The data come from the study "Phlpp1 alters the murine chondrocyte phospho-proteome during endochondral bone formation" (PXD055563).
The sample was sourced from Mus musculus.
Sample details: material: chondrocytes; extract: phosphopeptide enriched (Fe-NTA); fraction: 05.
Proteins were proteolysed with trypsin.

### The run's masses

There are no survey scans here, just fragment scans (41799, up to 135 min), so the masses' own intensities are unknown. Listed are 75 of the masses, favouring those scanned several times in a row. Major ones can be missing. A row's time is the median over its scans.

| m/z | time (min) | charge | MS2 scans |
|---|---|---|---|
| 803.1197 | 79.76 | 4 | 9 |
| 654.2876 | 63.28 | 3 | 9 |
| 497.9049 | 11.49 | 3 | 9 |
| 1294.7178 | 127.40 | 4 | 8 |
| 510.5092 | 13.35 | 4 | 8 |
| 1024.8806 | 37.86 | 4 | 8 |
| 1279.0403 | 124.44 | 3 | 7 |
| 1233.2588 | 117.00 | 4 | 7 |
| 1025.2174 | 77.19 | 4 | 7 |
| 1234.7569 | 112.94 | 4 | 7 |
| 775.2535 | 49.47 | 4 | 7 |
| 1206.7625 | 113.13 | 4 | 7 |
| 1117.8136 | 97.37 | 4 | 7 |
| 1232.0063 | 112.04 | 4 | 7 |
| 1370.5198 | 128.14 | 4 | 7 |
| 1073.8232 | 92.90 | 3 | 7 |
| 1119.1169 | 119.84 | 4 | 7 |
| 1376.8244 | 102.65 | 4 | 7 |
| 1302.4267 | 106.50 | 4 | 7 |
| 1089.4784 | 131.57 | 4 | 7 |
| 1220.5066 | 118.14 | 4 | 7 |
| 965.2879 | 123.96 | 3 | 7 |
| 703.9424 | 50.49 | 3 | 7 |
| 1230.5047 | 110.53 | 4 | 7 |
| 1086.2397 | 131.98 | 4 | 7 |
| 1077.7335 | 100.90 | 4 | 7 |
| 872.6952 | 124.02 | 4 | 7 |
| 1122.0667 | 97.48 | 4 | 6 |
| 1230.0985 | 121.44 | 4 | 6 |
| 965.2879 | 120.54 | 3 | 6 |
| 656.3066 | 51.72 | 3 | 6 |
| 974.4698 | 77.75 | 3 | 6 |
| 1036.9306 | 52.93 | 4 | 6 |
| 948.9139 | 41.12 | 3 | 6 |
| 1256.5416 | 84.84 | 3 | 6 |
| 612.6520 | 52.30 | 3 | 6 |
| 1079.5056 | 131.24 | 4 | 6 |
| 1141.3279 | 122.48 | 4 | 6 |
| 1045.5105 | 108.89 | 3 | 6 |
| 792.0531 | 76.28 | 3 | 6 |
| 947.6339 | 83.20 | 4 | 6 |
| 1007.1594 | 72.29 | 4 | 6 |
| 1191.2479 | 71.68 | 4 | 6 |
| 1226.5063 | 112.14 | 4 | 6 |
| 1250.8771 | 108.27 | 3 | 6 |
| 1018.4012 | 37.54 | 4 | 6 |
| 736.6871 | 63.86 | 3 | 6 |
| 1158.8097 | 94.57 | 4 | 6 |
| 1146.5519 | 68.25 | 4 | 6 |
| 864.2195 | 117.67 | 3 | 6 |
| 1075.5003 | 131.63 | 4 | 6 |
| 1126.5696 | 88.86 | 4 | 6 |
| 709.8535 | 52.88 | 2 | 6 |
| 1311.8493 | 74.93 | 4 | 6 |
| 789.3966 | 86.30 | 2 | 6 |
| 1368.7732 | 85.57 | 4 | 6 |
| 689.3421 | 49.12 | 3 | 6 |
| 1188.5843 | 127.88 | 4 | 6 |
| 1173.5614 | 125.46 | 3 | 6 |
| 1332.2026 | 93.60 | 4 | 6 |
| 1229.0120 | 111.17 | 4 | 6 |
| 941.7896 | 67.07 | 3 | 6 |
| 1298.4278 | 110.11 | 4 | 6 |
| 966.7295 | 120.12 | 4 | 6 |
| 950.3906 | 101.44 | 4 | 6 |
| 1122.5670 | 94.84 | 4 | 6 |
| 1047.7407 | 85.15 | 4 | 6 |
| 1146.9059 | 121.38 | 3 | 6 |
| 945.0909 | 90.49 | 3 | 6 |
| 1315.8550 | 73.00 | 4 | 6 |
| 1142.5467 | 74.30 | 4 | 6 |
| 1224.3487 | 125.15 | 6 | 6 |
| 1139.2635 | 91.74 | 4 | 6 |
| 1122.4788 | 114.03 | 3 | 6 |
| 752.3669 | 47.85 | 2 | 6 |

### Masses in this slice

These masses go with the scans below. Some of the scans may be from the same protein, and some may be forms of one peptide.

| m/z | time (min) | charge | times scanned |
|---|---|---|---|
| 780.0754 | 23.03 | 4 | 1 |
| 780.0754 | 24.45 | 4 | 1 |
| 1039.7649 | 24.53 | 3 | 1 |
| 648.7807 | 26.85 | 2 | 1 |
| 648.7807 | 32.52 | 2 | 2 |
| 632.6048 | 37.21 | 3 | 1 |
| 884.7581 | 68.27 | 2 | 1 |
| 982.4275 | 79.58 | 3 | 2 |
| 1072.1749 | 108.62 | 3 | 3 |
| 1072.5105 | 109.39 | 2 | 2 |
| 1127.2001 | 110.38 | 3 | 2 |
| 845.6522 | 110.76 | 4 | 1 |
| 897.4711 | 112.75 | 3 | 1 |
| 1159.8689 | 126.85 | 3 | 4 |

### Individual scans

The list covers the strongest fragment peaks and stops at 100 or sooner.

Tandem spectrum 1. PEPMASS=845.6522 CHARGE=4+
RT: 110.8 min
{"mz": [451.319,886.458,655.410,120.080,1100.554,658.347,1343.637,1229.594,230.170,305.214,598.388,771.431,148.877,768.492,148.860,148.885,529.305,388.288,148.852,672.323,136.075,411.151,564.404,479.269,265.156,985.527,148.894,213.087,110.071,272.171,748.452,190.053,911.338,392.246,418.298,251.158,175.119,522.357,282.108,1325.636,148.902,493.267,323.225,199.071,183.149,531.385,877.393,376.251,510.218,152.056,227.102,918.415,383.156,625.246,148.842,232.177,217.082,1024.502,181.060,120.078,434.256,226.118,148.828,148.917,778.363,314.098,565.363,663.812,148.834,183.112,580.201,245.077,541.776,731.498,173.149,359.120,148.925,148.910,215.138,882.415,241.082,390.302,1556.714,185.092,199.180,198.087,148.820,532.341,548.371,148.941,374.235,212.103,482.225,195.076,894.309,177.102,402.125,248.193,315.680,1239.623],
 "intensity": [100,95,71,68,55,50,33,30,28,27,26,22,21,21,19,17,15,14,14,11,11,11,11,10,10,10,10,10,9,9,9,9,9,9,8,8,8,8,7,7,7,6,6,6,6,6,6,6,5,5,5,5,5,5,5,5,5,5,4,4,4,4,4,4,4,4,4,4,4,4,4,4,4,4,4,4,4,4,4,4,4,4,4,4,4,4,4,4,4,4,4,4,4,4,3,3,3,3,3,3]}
Candidate sequences:
#1 (+304.21)-SHELDVDENPDS(+79.97)EVDDNGFLLGFK(+304.21), 99%
What each peak is: 110.071: immonium H, 120.080: immonium F, 185.092: int(PD-28), 212.103: int(NP), 213.087: int(PD), 217.082: int(DE-28), 245.077: int(DE), 265.156: b2^2+, 305.214: whole tag, 359.120: int(DEN), 392.246: b1, 402.125: int(DDNG), 451.319: y1, 493.267: b6^2+, 529.305: b2, 541.776: b7-18^2+, 598.388: y2, 655.410: y3, 658.347: b3, 663.812: b9-17^2+, 672.323: b9^2+, 768.492: y4, 771.431: b4, 778.363: b11^2+, 877.393: b13-98^2+, 886.458: b5, 985.527: b6, 1100.554: b7, 1229.594: b8, 1325.636: b9-18, 1343.637: b9

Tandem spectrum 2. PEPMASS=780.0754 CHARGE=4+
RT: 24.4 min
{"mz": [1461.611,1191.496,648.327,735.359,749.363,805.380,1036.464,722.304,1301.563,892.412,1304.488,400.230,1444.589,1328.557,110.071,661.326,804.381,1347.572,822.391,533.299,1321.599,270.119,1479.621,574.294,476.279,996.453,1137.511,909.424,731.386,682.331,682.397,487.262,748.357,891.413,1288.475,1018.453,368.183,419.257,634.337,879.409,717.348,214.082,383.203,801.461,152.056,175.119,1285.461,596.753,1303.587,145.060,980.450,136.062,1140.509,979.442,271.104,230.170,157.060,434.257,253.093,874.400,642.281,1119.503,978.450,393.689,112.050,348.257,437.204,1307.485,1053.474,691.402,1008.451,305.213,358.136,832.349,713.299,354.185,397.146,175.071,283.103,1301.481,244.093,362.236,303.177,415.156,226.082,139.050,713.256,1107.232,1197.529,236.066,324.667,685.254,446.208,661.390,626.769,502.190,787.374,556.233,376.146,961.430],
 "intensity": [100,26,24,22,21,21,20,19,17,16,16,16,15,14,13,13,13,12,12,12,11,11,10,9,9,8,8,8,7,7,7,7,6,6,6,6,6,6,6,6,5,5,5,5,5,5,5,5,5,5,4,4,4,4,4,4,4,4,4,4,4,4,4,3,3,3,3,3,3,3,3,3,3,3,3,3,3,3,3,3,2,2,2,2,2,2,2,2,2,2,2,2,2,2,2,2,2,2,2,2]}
Candidate sequences:
#1 (+304.21)-GGGGN(+0.98)SSSSGSGSGSGSGSPS(+79.97)TGSSGSSSSPGAR, 90%
What each peak is: 145.060: int(SG), 157.060: int(SS-18), 175.071: int(SS), 175.119: y1, 303.177: y3, 305.213: whole tag, 362.236: b1, 383.203: y4-17, 400.230: y4, 419.257: b2, 476.279: b3, 487.262: y5, 533.299: b4, 574.294: y6, 648.327: b5, 661.326: y7, 717.348: b6-18, 735.359: b6, 748.357: y8, 787.374: y9-18, 804.381: b7-18, 805.380: y9, 822.391: b7, 874.400: y10-18, 891.413: b8-18, 892.412: y10, 909.424: b8, 961.430: y11-18, 978.450: b9-18, 979.442: y11, 980.450: y11 isotope, 996.453: b9, 1018.453: y12-18, 1036.464: y12, 1053.474: b10, 1119.503: y13-18, 1137.511: y13, 1140.509: b11, 1197.529: b12, 1303.587: y15-98

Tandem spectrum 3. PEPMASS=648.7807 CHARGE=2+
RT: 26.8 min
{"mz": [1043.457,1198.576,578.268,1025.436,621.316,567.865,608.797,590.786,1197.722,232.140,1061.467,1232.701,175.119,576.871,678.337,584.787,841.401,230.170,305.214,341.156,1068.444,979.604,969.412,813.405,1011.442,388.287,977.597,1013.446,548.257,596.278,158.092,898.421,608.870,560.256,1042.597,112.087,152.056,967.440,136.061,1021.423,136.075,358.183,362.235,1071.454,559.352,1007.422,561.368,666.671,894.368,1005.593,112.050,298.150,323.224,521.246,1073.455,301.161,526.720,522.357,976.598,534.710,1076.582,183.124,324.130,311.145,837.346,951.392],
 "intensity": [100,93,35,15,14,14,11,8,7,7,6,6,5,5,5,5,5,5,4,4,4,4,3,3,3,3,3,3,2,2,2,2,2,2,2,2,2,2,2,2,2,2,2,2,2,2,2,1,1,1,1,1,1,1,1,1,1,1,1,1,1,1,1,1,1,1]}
Candidate sequences:
#1 (+304.21)-GGSDGYGS(+79.97)GR, 99%
What each peak is: 112.087: immonium R-17, 136.075: immonium Y, 158.092: y1-17, 175.119: y1, 232.140: y2, 301.161: y3-98, 305.214: whole tag, 358.183: y4-98, 362.235: b1, 521.246: y5-98, 578.268: y6-98, 621.316: b4, 678.337: b5, 813.405: a6, 837.346: y9-98, 841.401: b6, 898.421: b7, 967.440: b8-98

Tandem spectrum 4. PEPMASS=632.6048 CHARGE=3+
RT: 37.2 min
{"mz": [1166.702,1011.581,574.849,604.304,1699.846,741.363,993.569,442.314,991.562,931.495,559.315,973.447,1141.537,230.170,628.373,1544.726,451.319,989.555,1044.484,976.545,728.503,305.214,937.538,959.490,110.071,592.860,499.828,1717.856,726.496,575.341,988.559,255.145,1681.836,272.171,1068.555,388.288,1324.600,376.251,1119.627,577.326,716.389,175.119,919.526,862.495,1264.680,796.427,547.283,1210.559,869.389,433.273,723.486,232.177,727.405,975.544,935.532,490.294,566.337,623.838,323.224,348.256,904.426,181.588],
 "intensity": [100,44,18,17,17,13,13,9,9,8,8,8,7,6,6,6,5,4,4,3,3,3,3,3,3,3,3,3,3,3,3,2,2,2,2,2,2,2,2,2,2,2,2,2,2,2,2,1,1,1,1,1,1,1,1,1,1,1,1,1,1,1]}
Candidate sequences:
#1 (+304.21)-AGGS(+79.97)PAS(+79.97)YHGSTSPR, 99%
What each peak is: 110.071: immonium H, 175.119: y1, 255.145: y2-17, 272.171: y2, 305.214: whole tag, 348.256: a1, 376.251: b1, 433.273: b2, 490.294: b3, 547.283: y5, 559.315: b4-98, 604.304: y6, 727.405: b6-98, 741.363: y7, 904.426: y8, 973.447: y9-98, 1044.484: y10-98, 1141.537: y11-98

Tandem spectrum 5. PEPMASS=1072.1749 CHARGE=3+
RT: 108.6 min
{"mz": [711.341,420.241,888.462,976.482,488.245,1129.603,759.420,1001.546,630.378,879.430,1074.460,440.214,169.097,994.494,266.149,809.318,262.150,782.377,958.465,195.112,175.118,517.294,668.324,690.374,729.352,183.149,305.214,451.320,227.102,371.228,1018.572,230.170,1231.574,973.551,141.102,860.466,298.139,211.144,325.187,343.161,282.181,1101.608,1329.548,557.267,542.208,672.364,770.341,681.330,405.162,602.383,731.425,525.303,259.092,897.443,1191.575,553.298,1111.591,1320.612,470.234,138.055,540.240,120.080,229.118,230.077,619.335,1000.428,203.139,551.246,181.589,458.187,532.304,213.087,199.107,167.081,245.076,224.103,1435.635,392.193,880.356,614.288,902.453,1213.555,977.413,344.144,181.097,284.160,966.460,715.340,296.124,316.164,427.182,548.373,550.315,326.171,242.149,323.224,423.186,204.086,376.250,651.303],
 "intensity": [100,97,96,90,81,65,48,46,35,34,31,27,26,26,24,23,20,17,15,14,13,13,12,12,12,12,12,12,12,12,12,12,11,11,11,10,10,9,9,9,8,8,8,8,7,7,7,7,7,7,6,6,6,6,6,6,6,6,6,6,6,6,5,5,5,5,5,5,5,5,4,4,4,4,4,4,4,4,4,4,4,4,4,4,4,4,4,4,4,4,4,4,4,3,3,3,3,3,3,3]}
Candidate sequences:
#1 (+304.21)-DPLEEIQPLNDLDESQPPAPGS(+79.97)PESR, 99%
What each peak is: 141.102: int(PA-28), 169.097: int(PA), 175.118: y1, 183.149: int(PL-28), 195.112: int(PP), 199.107: int(PE-28), 211.144: int(PL), 227.102: int(PE), 229.118: int(DL), 230.077: int(ND), 242.149: int(IQ), 245.076: int(DE), 259.092: int(EE), 262.150: y2, 266.149: int(PPA), 305.214: whole tag, 325.187: int(PLN), 343.161: int(LND), 344.144: int(DLD), 405.162: y7^2+, 420.241: b1, 440.214: int(PLND), 458.187: int(NDLD), 470.234: y4-18, 488.245: y4, 517.294: b2, 553.298: int(PLNDL), 557.267: y5-98, 602.383: a3, 614.288: y6-98, 630.378: b3, 668.324: int(PLNDLD), 711.341: y7-98, 731.425: a4, 759.420: b4, 782.377: y8-98, 809.318: y7, 860.466: a5, 879.430: y9-98, 880.356: y8, 888.462: b5, 973.551: a6, 976.482: y10-98, 977.413: y9, 1001.546: b6, 1074.460: y10, 1101.608: a7, 1111.591: b7-18, 1129.603: b7, 1191.575: y12-98, 1320.612: y13-98, 1435.635: y14-98

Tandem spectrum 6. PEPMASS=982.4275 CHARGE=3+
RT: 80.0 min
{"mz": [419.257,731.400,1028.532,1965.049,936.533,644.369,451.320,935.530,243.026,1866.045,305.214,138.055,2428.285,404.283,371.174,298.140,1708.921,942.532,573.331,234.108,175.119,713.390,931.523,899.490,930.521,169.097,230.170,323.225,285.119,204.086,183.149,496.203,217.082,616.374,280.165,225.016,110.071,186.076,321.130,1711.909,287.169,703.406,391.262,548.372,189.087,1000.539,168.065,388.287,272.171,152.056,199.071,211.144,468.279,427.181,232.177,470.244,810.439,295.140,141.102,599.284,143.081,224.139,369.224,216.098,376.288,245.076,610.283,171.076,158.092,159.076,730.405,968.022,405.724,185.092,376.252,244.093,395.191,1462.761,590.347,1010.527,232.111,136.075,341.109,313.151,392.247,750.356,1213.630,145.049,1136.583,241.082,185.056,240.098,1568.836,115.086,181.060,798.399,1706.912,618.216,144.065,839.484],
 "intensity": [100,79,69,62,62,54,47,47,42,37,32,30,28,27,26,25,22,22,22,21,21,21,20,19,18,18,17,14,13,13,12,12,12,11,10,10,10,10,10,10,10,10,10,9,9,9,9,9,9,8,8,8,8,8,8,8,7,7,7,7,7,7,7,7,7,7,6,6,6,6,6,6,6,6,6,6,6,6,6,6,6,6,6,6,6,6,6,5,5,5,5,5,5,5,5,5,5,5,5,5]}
Candidate sequences:
#1 (+304.21)-NPGASPAEPLC(+57.02)VENDSSSLEDAS(+79.97)TN, 40%
#2 (+304.21)-NPGASPAEPLC(+57.02)VENDSSS(+79.97)LEDASTN, 20%
#3 (+304.21)-NPGASPAEPLC(+57.02)VENDS(+79.97)SSLEDASTN, 15%
#4 (+304.21)-NPGASPAEPLC(+57.02)VENDSS(+79.97)SLEDASTN, 15%
The site of the modification is ambiguous.
What each peak is, assuming the first: 216.098: y2-18, 217.082: y2-17, 234.108: y2, 298.140: int(PAE), 305.214: whole tag, 313.151: int(PGAS), 371.174: int(PLC(+57.02)), 391.262: a1, 395.191: int(PAEP), 419.257: b1, 470.244: int(PLC(+57.02)V), 573.331: b3, 599.284: int(PLC(+57.02)VE), 616.374: a4, 644.369: b4, 703.406: a5, 713.390: b5-18, 731.400: b5, 810.439: b6-18, 899.490: b7, 1000.539: a8, 1010.527: b8-18, 1028.532: b8

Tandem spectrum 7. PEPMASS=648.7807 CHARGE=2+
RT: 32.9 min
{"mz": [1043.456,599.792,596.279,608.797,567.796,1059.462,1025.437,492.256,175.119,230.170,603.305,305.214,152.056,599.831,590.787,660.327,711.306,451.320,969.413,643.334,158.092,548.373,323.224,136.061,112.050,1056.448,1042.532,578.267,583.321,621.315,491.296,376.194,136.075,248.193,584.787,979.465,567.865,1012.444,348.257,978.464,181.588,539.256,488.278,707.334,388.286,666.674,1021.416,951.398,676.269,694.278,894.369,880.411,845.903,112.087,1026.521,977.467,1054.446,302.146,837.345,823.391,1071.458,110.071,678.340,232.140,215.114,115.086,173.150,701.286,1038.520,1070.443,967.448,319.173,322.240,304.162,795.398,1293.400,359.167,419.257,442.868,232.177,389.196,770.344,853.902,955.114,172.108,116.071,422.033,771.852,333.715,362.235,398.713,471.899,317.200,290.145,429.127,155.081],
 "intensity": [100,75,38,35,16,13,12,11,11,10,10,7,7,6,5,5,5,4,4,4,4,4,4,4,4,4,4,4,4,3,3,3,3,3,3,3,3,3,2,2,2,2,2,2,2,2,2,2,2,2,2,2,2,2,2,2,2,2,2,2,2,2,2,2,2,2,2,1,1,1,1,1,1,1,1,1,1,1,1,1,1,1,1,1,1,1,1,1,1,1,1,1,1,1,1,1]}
The same precursor as scan 3, but 6 min later. A modification may sit on another residue here, which would move the fragments between the two sites. The peaks in common include that scan's b1, y1 and y2.
Candidate sequences:
#1 (+304.21)-GGS(+79.97)DGYGSGR, 99%
What each peak is: 112.087: immonium R-17, 136.075: immonium Y, 158.092: y1-17, 175.119: y1, 215.114: y2-17, 232.140: y2, 302.146: y3-17, 305.214: whole tag, 319.173: y3, 359.167: y4-17, 362.235: b1, 376.194: y4, 419.257: b2, 488.278: b3-98, 539.256: y5, 578.267: y6-18, 596.279: y6, 599.792: precursor-98^2+, 603.305: b4-98, 660.327: b5-98, 694.278: y7-17, 701.286: b4, 711.306: y7, 823.391: b6-98, 837.345: y9-98, 880.411: b7-98, 967.448: b8-98

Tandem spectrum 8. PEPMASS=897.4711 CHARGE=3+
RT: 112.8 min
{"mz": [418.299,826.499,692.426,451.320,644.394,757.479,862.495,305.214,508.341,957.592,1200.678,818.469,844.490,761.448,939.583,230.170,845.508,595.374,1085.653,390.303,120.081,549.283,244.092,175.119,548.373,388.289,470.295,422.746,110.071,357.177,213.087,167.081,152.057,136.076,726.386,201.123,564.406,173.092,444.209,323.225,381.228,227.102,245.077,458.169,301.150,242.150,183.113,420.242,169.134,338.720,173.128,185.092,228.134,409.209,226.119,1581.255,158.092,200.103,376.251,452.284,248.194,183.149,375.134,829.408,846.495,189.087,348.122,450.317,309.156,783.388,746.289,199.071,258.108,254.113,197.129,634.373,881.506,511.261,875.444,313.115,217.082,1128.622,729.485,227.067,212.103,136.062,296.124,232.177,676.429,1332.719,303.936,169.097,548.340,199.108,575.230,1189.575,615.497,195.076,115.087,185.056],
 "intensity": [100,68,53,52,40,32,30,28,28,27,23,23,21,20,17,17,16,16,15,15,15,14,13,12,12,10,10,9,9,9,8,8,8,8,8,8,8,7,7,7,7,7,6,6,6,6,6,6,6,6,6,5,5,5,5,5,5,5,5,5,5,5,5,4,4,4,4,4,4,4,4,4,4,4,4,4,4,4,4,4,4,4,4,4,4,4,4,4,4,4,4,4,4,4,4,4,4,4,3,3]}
Candidate sequences:
#1 (+304.21)-IPEISIQDMTAQVTS(+79.97)PSGK(+304.21), 99%
What each peak is: 167.081: int(PS-18), 173.092: int(TA), 173.128: int(IS-28), 183.113: int(IS-18), 185.092: int(PS), 199.108: int(PE-28), 200.103: int(AQ), 201.123: int(IS), 227.102: int(PE), 228.134: int(QV), 242.150: int(IQ), 244.092: int(QD), 301.150: int(TAQ), 305.214: whole tag, 348.122: int(DMT), 357.177: int(IQD), 375.134: int(QDM), 381.228: y5-98^2+, 390.303: a1, 418.299: b1, 444.209: int(SIQD), 451.320: y1, 508.341: y2, 595.374: y3, 644.394: b3, 692.426: y4, 729.485: a4, 757.479: b4, 761.448: y5-98, 826.499: b5-18, 862.495: y6-98, 939.583: b6-18, 957.592: b6, 1085.653: b7, 1200.678: b8

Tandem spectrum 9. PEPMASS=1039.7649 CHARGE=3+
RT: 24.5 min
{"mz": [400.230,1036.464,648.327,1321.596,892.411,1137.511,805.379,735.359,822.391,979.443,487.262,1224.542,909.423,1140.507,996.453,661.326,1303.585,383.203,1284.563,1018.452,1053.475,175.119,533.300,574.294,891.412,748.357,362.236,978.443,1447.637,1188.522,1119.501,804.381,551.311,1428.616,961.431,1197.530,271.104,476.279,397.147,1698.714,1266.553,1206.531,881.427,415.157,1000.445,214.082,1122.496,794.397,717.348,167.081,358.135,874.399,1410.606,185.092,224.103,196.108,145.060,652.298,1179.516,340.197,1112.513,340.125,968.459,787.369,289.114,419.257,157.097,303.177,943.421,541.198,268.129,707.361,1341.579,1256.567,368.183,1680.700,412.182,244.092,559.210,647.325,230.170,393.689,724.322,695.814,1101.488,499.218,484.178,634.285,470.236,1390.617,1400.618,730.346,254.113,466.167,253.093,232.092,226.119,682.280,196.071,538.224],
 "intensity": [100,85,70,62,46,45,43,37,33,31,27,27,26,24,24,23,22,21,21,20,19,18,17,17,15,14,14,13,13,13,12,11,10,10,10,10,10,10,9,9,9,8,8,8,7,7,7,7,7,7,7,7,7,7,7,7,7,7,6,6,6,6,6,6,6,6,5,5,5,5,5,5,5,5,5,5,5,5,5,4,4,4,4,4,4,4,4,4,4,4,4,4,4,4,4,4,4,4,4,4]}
The same neutral mass as scan 2, in a different charge state and at about the same time. A modification may sit on another residue here, which would move the fragments between the two sites. Recurring here: scan 2's y6, y7, y8, y9, y10, y11, y12 and y13.
Candidate sequences:
#1 (+304.21)-GGGGN(+0.98)S(+79.97)SSSGSGSGSGSGSPSTGSSGSSSSPGAR, 90%
What each peak is: 145.060: int(SG), 157.097: int(SP-28), 167.081: int(SP-18), 175.119: y1, 185.092: int(SP), 214.082: int(SSG-18), 226.119: int(PGA), 232.092: int(SSG), 289.114: int(SGSG), 303.177: y3, 362.236: b1, 383.203: y4-17, 400.230: y4, 419.257: b2, 470.236: y5-17, 476.279: b3, 487.262: y5, 533.300: b4, 574.294: y6, 648.327: b5, 652.298: y15-18^2+, 661.326: y7, 695.814: y16-18^2+, 717.348: b6-98, 724.322: y17-18^2+, 730.346: y8-18, 748.357: y8, 787.369: y9-18, 804.381: b7-98, 805.379: y9, 874.399: y10-18, 891.412: b8-98, 892.411: y10, 961.431: y11-18, 978.443: b9-98, 979.443: y11, 1018.452: y12-18, 1036.464: y12, 1119.501: y13-18, 1122.496: b11-98, 1137.511: y13, 1179.516: b12-98, 1206.531: y14-18, 1224.542: y14, 1266.553: b13-98, 1303.585: y15-18, 1321.596: y15, 1390.617: y16-18, 1410.606: b15-98, 1447.637: y17-18, 1698.714: b19-98

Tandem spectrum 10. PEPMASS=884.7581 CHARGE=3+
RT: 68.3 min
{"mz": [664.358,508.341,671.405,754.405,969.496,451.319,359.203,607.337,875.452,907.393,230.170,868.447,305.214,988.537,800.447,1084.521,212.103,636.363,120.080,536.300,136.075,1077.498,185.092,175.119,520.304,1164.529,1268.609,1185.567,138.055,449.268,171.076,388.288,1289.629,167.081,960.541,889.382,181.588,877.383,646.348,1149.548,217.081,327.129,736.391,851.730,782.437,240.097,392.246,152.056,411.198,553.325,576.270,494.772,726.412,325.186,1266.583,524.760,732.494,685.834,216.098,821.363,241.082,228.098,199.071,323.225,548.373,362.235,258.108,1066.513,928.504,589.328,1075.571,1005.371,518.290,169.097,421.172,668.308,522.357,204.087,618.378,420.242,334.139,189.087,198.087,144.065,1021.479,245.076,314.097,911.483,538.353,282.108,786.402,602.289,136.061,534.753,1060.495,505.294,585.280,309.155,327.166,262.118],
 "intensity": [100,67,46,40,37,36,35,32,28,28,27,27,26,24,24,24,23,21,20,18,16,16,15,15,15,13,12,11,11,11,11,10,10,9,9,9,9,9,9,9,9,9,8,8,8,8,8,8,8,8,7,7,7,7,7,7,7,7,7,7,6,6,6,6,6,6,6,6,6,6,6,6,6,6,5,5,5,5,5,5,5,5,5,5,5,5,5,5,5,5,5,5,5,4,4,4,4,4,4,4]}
Candidate sequences:
#1 (+304.21)-GSSQPNLSTSYS(+79.97)EQEYGK(+304.21) as its M+2 isotope, 55%
#2 (+304.21)-GSSQPNLSTS(+79.97)YSEQEYGK(+304.21) as its M+2 isotope, 25%
#3 (+304.21)-GSSQPNLST(+79.97)SYSEQEYGK(+304.21) as its M+2 isotope, 10%
The site of the modification is ambiguous.
What each peak is, assuming the first: 136.075: immonium Y, 305.214: whole tag, 325.186: int(PNL), 362.235: b1, 421.172: int(QEY), 449.268: b2, 451.319: y1, 508.341: y2, 518.290: b3-18, 536.300: b3, 636.363: a4, 646.348: b4-18, 664.358: b4, 671.405: y3, 782.437: y4-18, 800.447: y4, 875.452: b6, 911.483: y5-17, 928.504: y5, 960.541: a7, 988.537: b7, 1075.571: b8, 1289.629: y8-98

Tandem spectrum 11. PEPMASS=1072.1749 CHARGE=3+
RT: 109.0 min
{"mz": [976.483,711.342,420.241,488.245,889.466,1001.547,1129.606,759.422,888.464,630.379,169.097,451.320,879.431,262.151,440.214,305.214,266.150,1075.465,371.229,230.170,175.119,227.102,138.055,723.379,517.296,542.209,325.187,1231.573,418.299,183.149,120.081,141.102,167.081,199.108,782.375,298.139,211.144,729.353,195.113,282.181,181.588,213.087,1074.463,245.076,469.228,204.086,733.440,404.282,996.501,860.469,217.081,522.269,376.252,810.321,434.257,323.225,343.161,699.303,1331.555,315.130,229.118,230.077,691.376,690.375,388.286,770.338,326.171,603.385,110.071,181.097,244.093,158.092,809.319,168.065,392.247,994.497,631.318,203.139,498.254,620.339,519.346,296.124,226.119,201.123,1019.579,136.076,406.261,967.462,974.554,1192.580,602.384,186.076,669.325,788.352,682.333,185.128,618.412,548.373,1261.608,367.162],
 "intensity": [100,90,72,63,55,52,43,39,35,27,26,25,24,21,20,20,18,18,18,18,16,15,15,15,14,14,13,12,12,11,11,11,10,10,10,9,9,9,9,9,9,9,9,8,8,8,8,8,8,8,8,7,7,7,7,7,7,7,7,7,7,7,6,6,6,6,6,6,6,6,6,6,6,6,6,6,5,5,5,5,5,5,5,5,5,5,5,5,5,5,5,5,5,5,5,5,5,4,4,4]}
The same precursor as scan 5 and at about the same time. The peaks in common include scan 5's b5, b6, b7, y1, y2, y4, y7 and y10.
Candidate sequences:
#1 (+304.21)-DPLEEIQPLNDLDESQPPAPGS(+79.97)PESR, 99%
What each peak is: 141.102: int(PA-28), 158.092: y1-17, 169.097: int(PA), 175.119: y1, 183.149: int(PL-28), 195.113: int(PP), 199.108: int(PE-28), 201.123: int(DL-28), 211.144: int(PL), 217.081: int(ES), 226.119: int(QP), 227.102: int(PE), 229.118: int(DL), 230.077: int(ND), 245.076: int(DE), 262.151: y2, 266.150: int(PPA), 305.214: whole tag, 325.187: int(PLN), 343.161: int(LND), 392.247: a1, 420.241: b1, 440.214: int(PLND), 469.228: int(PLEE), 488.245: y4, 517.296: b2, 602.384: a3, 630.379: b3, 711.342: y7-98, 759.422: b4, 782.375: y8-98, 809.319: y7, 860.469: a5, 879.431: y9-98, 888.464: b5, 976.483: y10-98, 1001.547: b6, 1074.463: y10, 1129.606: b7

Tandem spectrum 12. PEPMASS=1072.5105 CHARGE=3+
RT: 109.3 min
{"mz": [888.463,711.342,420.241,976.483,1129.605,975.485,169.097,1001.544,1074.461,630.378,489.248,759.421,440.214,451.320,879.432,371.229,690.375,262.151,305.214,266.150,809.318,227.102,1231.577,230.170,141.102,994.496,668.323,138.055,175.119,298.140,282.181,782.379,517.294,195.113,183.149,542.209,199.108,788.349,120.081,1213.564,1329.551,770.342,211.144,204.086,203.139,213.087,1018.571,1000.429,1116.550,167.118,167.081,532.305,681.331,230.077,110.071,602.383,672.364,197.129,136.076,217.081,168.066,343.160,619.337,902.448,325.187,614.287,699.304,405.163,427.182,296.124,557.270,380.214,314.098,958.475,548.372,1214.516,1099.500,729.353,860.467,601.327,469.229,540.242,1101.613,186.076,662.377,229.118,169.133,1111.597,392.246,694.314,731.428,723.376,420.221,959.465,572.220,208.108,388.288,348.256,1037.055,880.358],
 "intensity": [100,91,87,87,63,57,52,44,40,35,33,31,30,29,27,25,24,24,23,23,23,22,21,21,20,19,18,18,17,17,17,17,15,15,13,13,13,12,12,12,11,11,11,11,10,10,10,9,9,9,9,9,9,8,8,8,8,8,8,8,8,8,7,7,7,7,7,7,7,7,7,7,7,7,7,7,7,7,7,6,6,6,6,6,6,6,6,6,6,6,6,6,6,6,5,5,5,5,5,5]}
Candidate sequences:
#1 (+304.21)-DPLEEIQPLNDLDESQPPAPGS(+79.97)PESR as its M+1 isotope, 98%
What each peak is: 141.102: int(PA-28), 167.118: int(PP-28), 169.097: int(PA), 175.119: y1, 183.149: int(PL-28), 195.113: int(PP), 199.108: int(PE-28), 211.144: int(PL), 217.081: int(ES), 227.102: int(PE), 229.118: int(DL), 230.077: int(ND), 262.151: y2, 266.150: int(PPA), 305.214: whole tag, 325.187: int(PLN), 343.160: int(LND), 392.246: a1, 405.163: y7^2+, 420.221: int(PPAPG), 420.241: b1, 440.214: int(PLND), 469.229: int(PLEE), 517.294: b2, 557.270: y5-98, 602.383: a3, 614.287: y6-98, 630.378: b3, 668.323: int(PLNDLD), 711.342: y7-98, 731.428: a4, 759.421: b4, 782.379: y8-98, 809.318: y7, 860.467: a5, 879.432: y9-98, 880.358: y8, 888.463: b5, 976.483: y10-98, 1001.544: b6, 1074.461: y10, 1101.613: a7, 1111.597: b7-18, 1129.605: b7

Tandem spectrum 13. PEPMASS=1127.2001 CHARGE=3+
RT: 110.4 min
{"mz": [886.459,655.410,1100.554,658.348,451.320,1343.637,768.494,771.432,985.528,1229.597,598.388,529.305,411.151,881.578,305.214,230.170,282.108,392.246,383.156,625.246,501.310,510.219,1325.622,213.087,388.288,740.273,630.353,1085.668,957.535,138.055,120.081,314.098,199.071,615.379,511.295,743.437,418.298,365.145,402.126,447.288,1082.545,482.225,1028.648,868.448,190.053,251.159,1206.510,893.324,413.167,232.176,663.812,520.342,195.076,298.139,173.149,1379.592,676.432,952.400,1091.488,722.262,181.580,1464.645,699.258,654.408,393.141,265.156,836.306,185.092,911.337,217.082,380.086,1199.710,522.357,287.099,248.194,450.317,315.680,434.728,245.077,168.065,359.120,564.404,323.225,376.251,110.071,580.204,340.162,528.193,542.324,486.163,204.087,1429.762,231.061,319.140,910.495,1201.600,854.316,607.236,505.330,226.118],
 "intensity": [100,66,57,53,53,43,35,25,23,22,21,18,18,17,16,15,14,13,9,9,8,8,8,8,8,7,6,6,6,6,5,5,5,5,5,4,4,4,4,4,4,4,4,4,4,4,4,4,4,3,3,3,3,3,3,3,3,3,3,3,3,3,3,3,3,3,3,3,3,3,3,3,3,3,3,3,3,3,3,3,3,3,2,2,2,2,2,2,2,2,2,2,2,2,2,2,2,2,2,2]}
Same neutral mass as scan 1, in a different charge state and at about the same time. The peaks in common include that scan's b6, b7, b8, b9, y1, y2, y3 and y4.
Candidate sequences:
#1 (+304.21)-SHELDVDENPDS(+79.97)EVDDNGFLLGFK(+304.21), 99%
What each peak is: 110.071: immonium H, 120.081: immonium F, 185.092: int(PD-28), 213.087: int(PD), 217.082: int(DE-28), 231.061: int(DD), 245.077: int(DE), 265.156: b2^2+, 287.099: int(DNG), 305.214: whole tag, 319.140: int(NGF), 359.120: int(DEN), 380.086: int(PDS(+79.97)), 392.246: b1, 402.126: int(DDNG), 434.728: b5-18^2+, 451.320: y1, 501.310: a2, 511.295: b2-18, 529.305: b2, 598.388: y2, 630.353: a3, 655.410: y3, 658.348: b3, 663.812: b9-17^2+, 743.437: a4, 768.494: y4, 771.432: b4, 868.448: b5-18, 881.578: y5, 886.459: b5, 957.535: a6, 985.528: b6, 1028.648: y6, 1082.545: b7-18, 1085.668: y7, 1100.554: b7, 1199.710: y8, 1201.600: a8, 1229.597: b8, 1325.622: b9-18, 1343.637: b9, 1429.762: y10

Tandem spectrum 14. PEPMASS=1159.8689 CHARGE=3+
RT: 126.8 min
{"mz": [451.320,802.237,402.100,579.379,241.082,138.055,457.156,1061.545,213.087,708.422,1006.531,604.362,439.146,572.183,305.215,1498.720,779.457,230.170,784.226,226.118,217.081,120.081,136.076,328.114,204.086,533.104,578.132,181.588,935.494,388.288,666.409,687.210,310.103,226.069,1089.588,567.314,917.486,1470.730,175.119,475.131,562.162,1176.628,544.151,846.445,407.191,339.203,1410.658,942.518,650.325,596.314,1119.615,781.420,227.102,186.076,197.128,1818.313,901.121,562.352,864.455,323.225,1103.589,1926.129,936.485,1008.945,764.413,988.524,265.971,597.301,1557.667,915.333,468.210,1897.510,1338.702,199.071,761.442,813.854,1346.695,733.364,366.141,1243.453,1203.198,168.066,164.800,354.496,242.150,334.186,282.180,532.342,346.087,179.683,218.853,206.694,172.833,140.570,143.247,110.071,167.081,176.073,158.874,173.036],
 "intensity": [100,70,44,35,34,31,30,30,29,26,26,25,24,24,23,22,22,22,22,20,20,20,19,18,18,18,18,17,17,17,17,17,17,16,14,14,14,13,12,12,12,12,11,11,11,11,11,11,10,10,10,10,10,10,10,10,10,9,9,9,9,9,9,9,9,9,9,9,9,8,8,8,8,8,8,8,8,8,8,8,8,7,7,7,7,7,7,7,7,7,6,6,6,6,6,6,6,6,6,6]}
Candidate sequences:
#1 (+42.01)-S(+79.97)ESEDDDIPQLSSHTLAALQEFYAEQK(+304.21), 55%
#2 (+42.01)-SES(+79.97)EDDDIPQLSSHTLAALQEFYAEQK(+304.21), 40%
The site of the modification is ambiguous.
What each peak is, assuming the first: 110.071: immonium H, 120.081: immonium F, 136.076: immonium Y, 241.082: b2-98, 305.215: whole tag, 328.114: b3-98, 339.203: int(IPQ), 346.087: int(DDD), 451.320: y1, 457.156: b4-98, 475.131: int(EDDD), 562.352: y2-17, 572.183: b5-98, 579.379: y2, 650.325: int(PQLSSH), 687.210: b6-98, 708.422: y3, 761.442: y4-18, 779.457: y4, 802.237: b7-98, 942.518: y5, 1089.588: y6, 1338.702: y21-17^2+, 1346.695: y8

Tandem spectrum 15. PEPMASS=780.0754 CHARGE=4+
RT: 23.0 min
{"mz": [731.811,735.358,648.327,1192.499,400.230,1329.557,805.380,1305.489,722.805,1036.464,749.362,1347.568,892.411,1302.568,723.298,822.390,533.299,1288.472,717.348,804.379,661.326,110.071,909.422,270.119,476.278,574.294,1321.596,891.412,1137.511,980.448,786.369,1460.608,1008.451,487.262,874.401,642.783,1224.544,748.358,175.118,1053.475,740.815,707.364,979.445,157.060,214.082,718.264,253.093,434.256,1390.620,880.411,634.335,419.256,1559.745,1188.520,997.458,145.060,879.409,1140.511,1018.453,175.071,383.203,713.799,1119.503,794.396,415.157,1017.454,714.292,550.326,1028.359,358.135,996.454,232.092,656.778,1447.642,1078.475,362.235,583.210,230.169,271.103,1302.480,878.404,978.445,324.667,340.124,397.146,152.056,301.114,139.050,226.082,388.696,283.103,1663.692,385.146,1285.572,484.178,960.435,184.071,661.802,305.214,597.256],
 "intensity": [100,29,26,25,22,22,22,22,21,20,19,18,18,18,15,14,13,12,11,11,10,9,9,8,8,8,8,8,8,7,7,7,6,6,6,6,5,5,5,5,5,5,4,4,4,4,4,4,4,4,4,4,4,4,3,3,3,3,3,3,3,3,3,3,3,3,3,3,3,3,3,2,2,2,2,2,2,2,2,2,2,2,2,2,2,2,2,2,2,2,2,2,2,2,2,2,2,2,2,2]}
The same precursor as scan 2. A modification may sit on another residue here, which would move the fragments between the two sites. Recurring here: that scan's y6, y7, y8, y9, y10, y11, y12 and y13.
Candidate sequences:
#1 (+304.21)-GGGGN(+0.98)S(+79.97)SSSGSGSGSGSGSPSTGSSGSSSSPGAR, 90%
What each peak is: 175.118: y1, 214.082: int(SSG-18), 232.092: int(SSG), 305.214: whole tag, 362.235: b1, 383.203: y4-17, 400.230: y4, 419.256: b2, 476.278: b3, 487.262: y5, 533.299: b4, 574.294: y6, 648.327: b5, 661.326: y7, 717.348: b6-98, 748.358: y8, 804.379: b7-98, 805.380: y9, 874.401: y10-18, 891.412: b8-98, 892.411: y10, 978.445: b9-98, 979.445: y11, 1018.453: y12-18, 1036.464: y12, 1119.503: y13-18, 1137.511: y13, 1224.544: y14, 1321.596: y15, 1390.620: y16-18, 1447.642: y17-18

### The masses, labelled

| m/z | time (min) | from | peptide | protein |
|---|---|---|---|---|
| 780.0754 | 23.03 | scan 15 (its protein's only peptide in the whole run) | (+304.21)-GGGGN(+0.98)S(+79.97)SSSGSGSGSGSGSPSTGSSGSSSSPGAR | Asph (rests on one peptide) |
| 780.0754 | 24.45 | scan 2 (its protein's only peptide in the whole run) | (+304.21)-GGGGN(+0.98)SSSSGSGSGSGSGSPS(+79.97)TGSSGSSSSPGAR | Asph (rests on one peptide) |
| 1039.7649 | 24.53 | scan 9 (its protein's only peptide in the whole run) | (+304.21)-GGGGN(+0.98)S(+79.97)SSSGSGSGSGSGSPSTGSSGSSSSPGAR | Asph (rests on one peptide) |
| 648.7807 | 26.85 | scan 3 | (+304.21)-GGSDGYGS(+79.97)GR | Hnrnpa2b1 |
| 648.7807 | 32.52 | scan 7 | (+304.21)-GGS(+79.97)DGYGSGR | Hnrnpa2b1 |
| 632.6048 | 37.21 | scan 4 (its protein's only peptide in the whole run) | (+304.21)-AGGS(+79.97)PAS(+79.97)YHGSTSPR | Epn2 (rests on one peptide) |
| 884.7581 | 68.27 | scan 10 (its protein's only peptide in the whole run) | (+304.21)-GSSQPNLSTSYS(+79.97)EQEYGK(+304.21) as its M+2 isotope (site uncertain) | Epn2 (rests on one peptide) |
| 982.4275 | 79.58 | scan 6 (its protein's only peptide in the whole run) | (+304.21)-NPGASPAEPLC(+57.02)VENDSSSLEDAS(+79.97)TN (site uncertain) | Klc1 (rests on one peptide) |
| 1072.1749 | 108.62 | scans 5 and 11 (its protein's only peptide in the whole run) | (+304.21)-DPLEEIQPLNDLDESQPPAPGS(+79.97)PESR | Mast3 (rests on one peptide) |
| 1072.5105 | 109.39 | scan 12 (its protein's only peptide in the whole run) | (+304.21)-DPLEEIQPLNDLDESQPPAPGS(+79.97)PESR as its M+1 isotope | Mast3 (rests on one peptide) |
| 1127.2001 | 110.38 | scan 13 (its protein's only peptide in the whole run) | (+304.21)-SHELDVDENPDS(+79.97)EVDDNGFLLGFK(+304.21) | Tgs1 (rests on one peptide) |
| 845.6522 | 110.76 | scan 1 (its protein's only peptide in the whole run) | (+304.21)-SHELDVDENPDS(+79.97)EVDDNGFLLGFK(+304.21) | Tgs1 (rests on one peptide) |
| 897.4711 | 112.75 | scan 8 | (+304.21)-IPEISIQDMTAQVTS(+79.97)PSGK(+304.21) | Flna |
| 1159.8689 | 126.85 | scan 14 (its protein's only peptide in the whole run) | (+42.01)-S(+79.97)ESEDDDIPQLSSHTLAALQEFYAEQK(+304.21) (site uncertain) | Eef1akmt1 (rests on one peptide) |

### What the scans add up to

- Scans 4 and 10: 2 peptides of Epsin-2 (Epn2, Q8CHU3). These scans cover residues 171-203 of its 595 residues.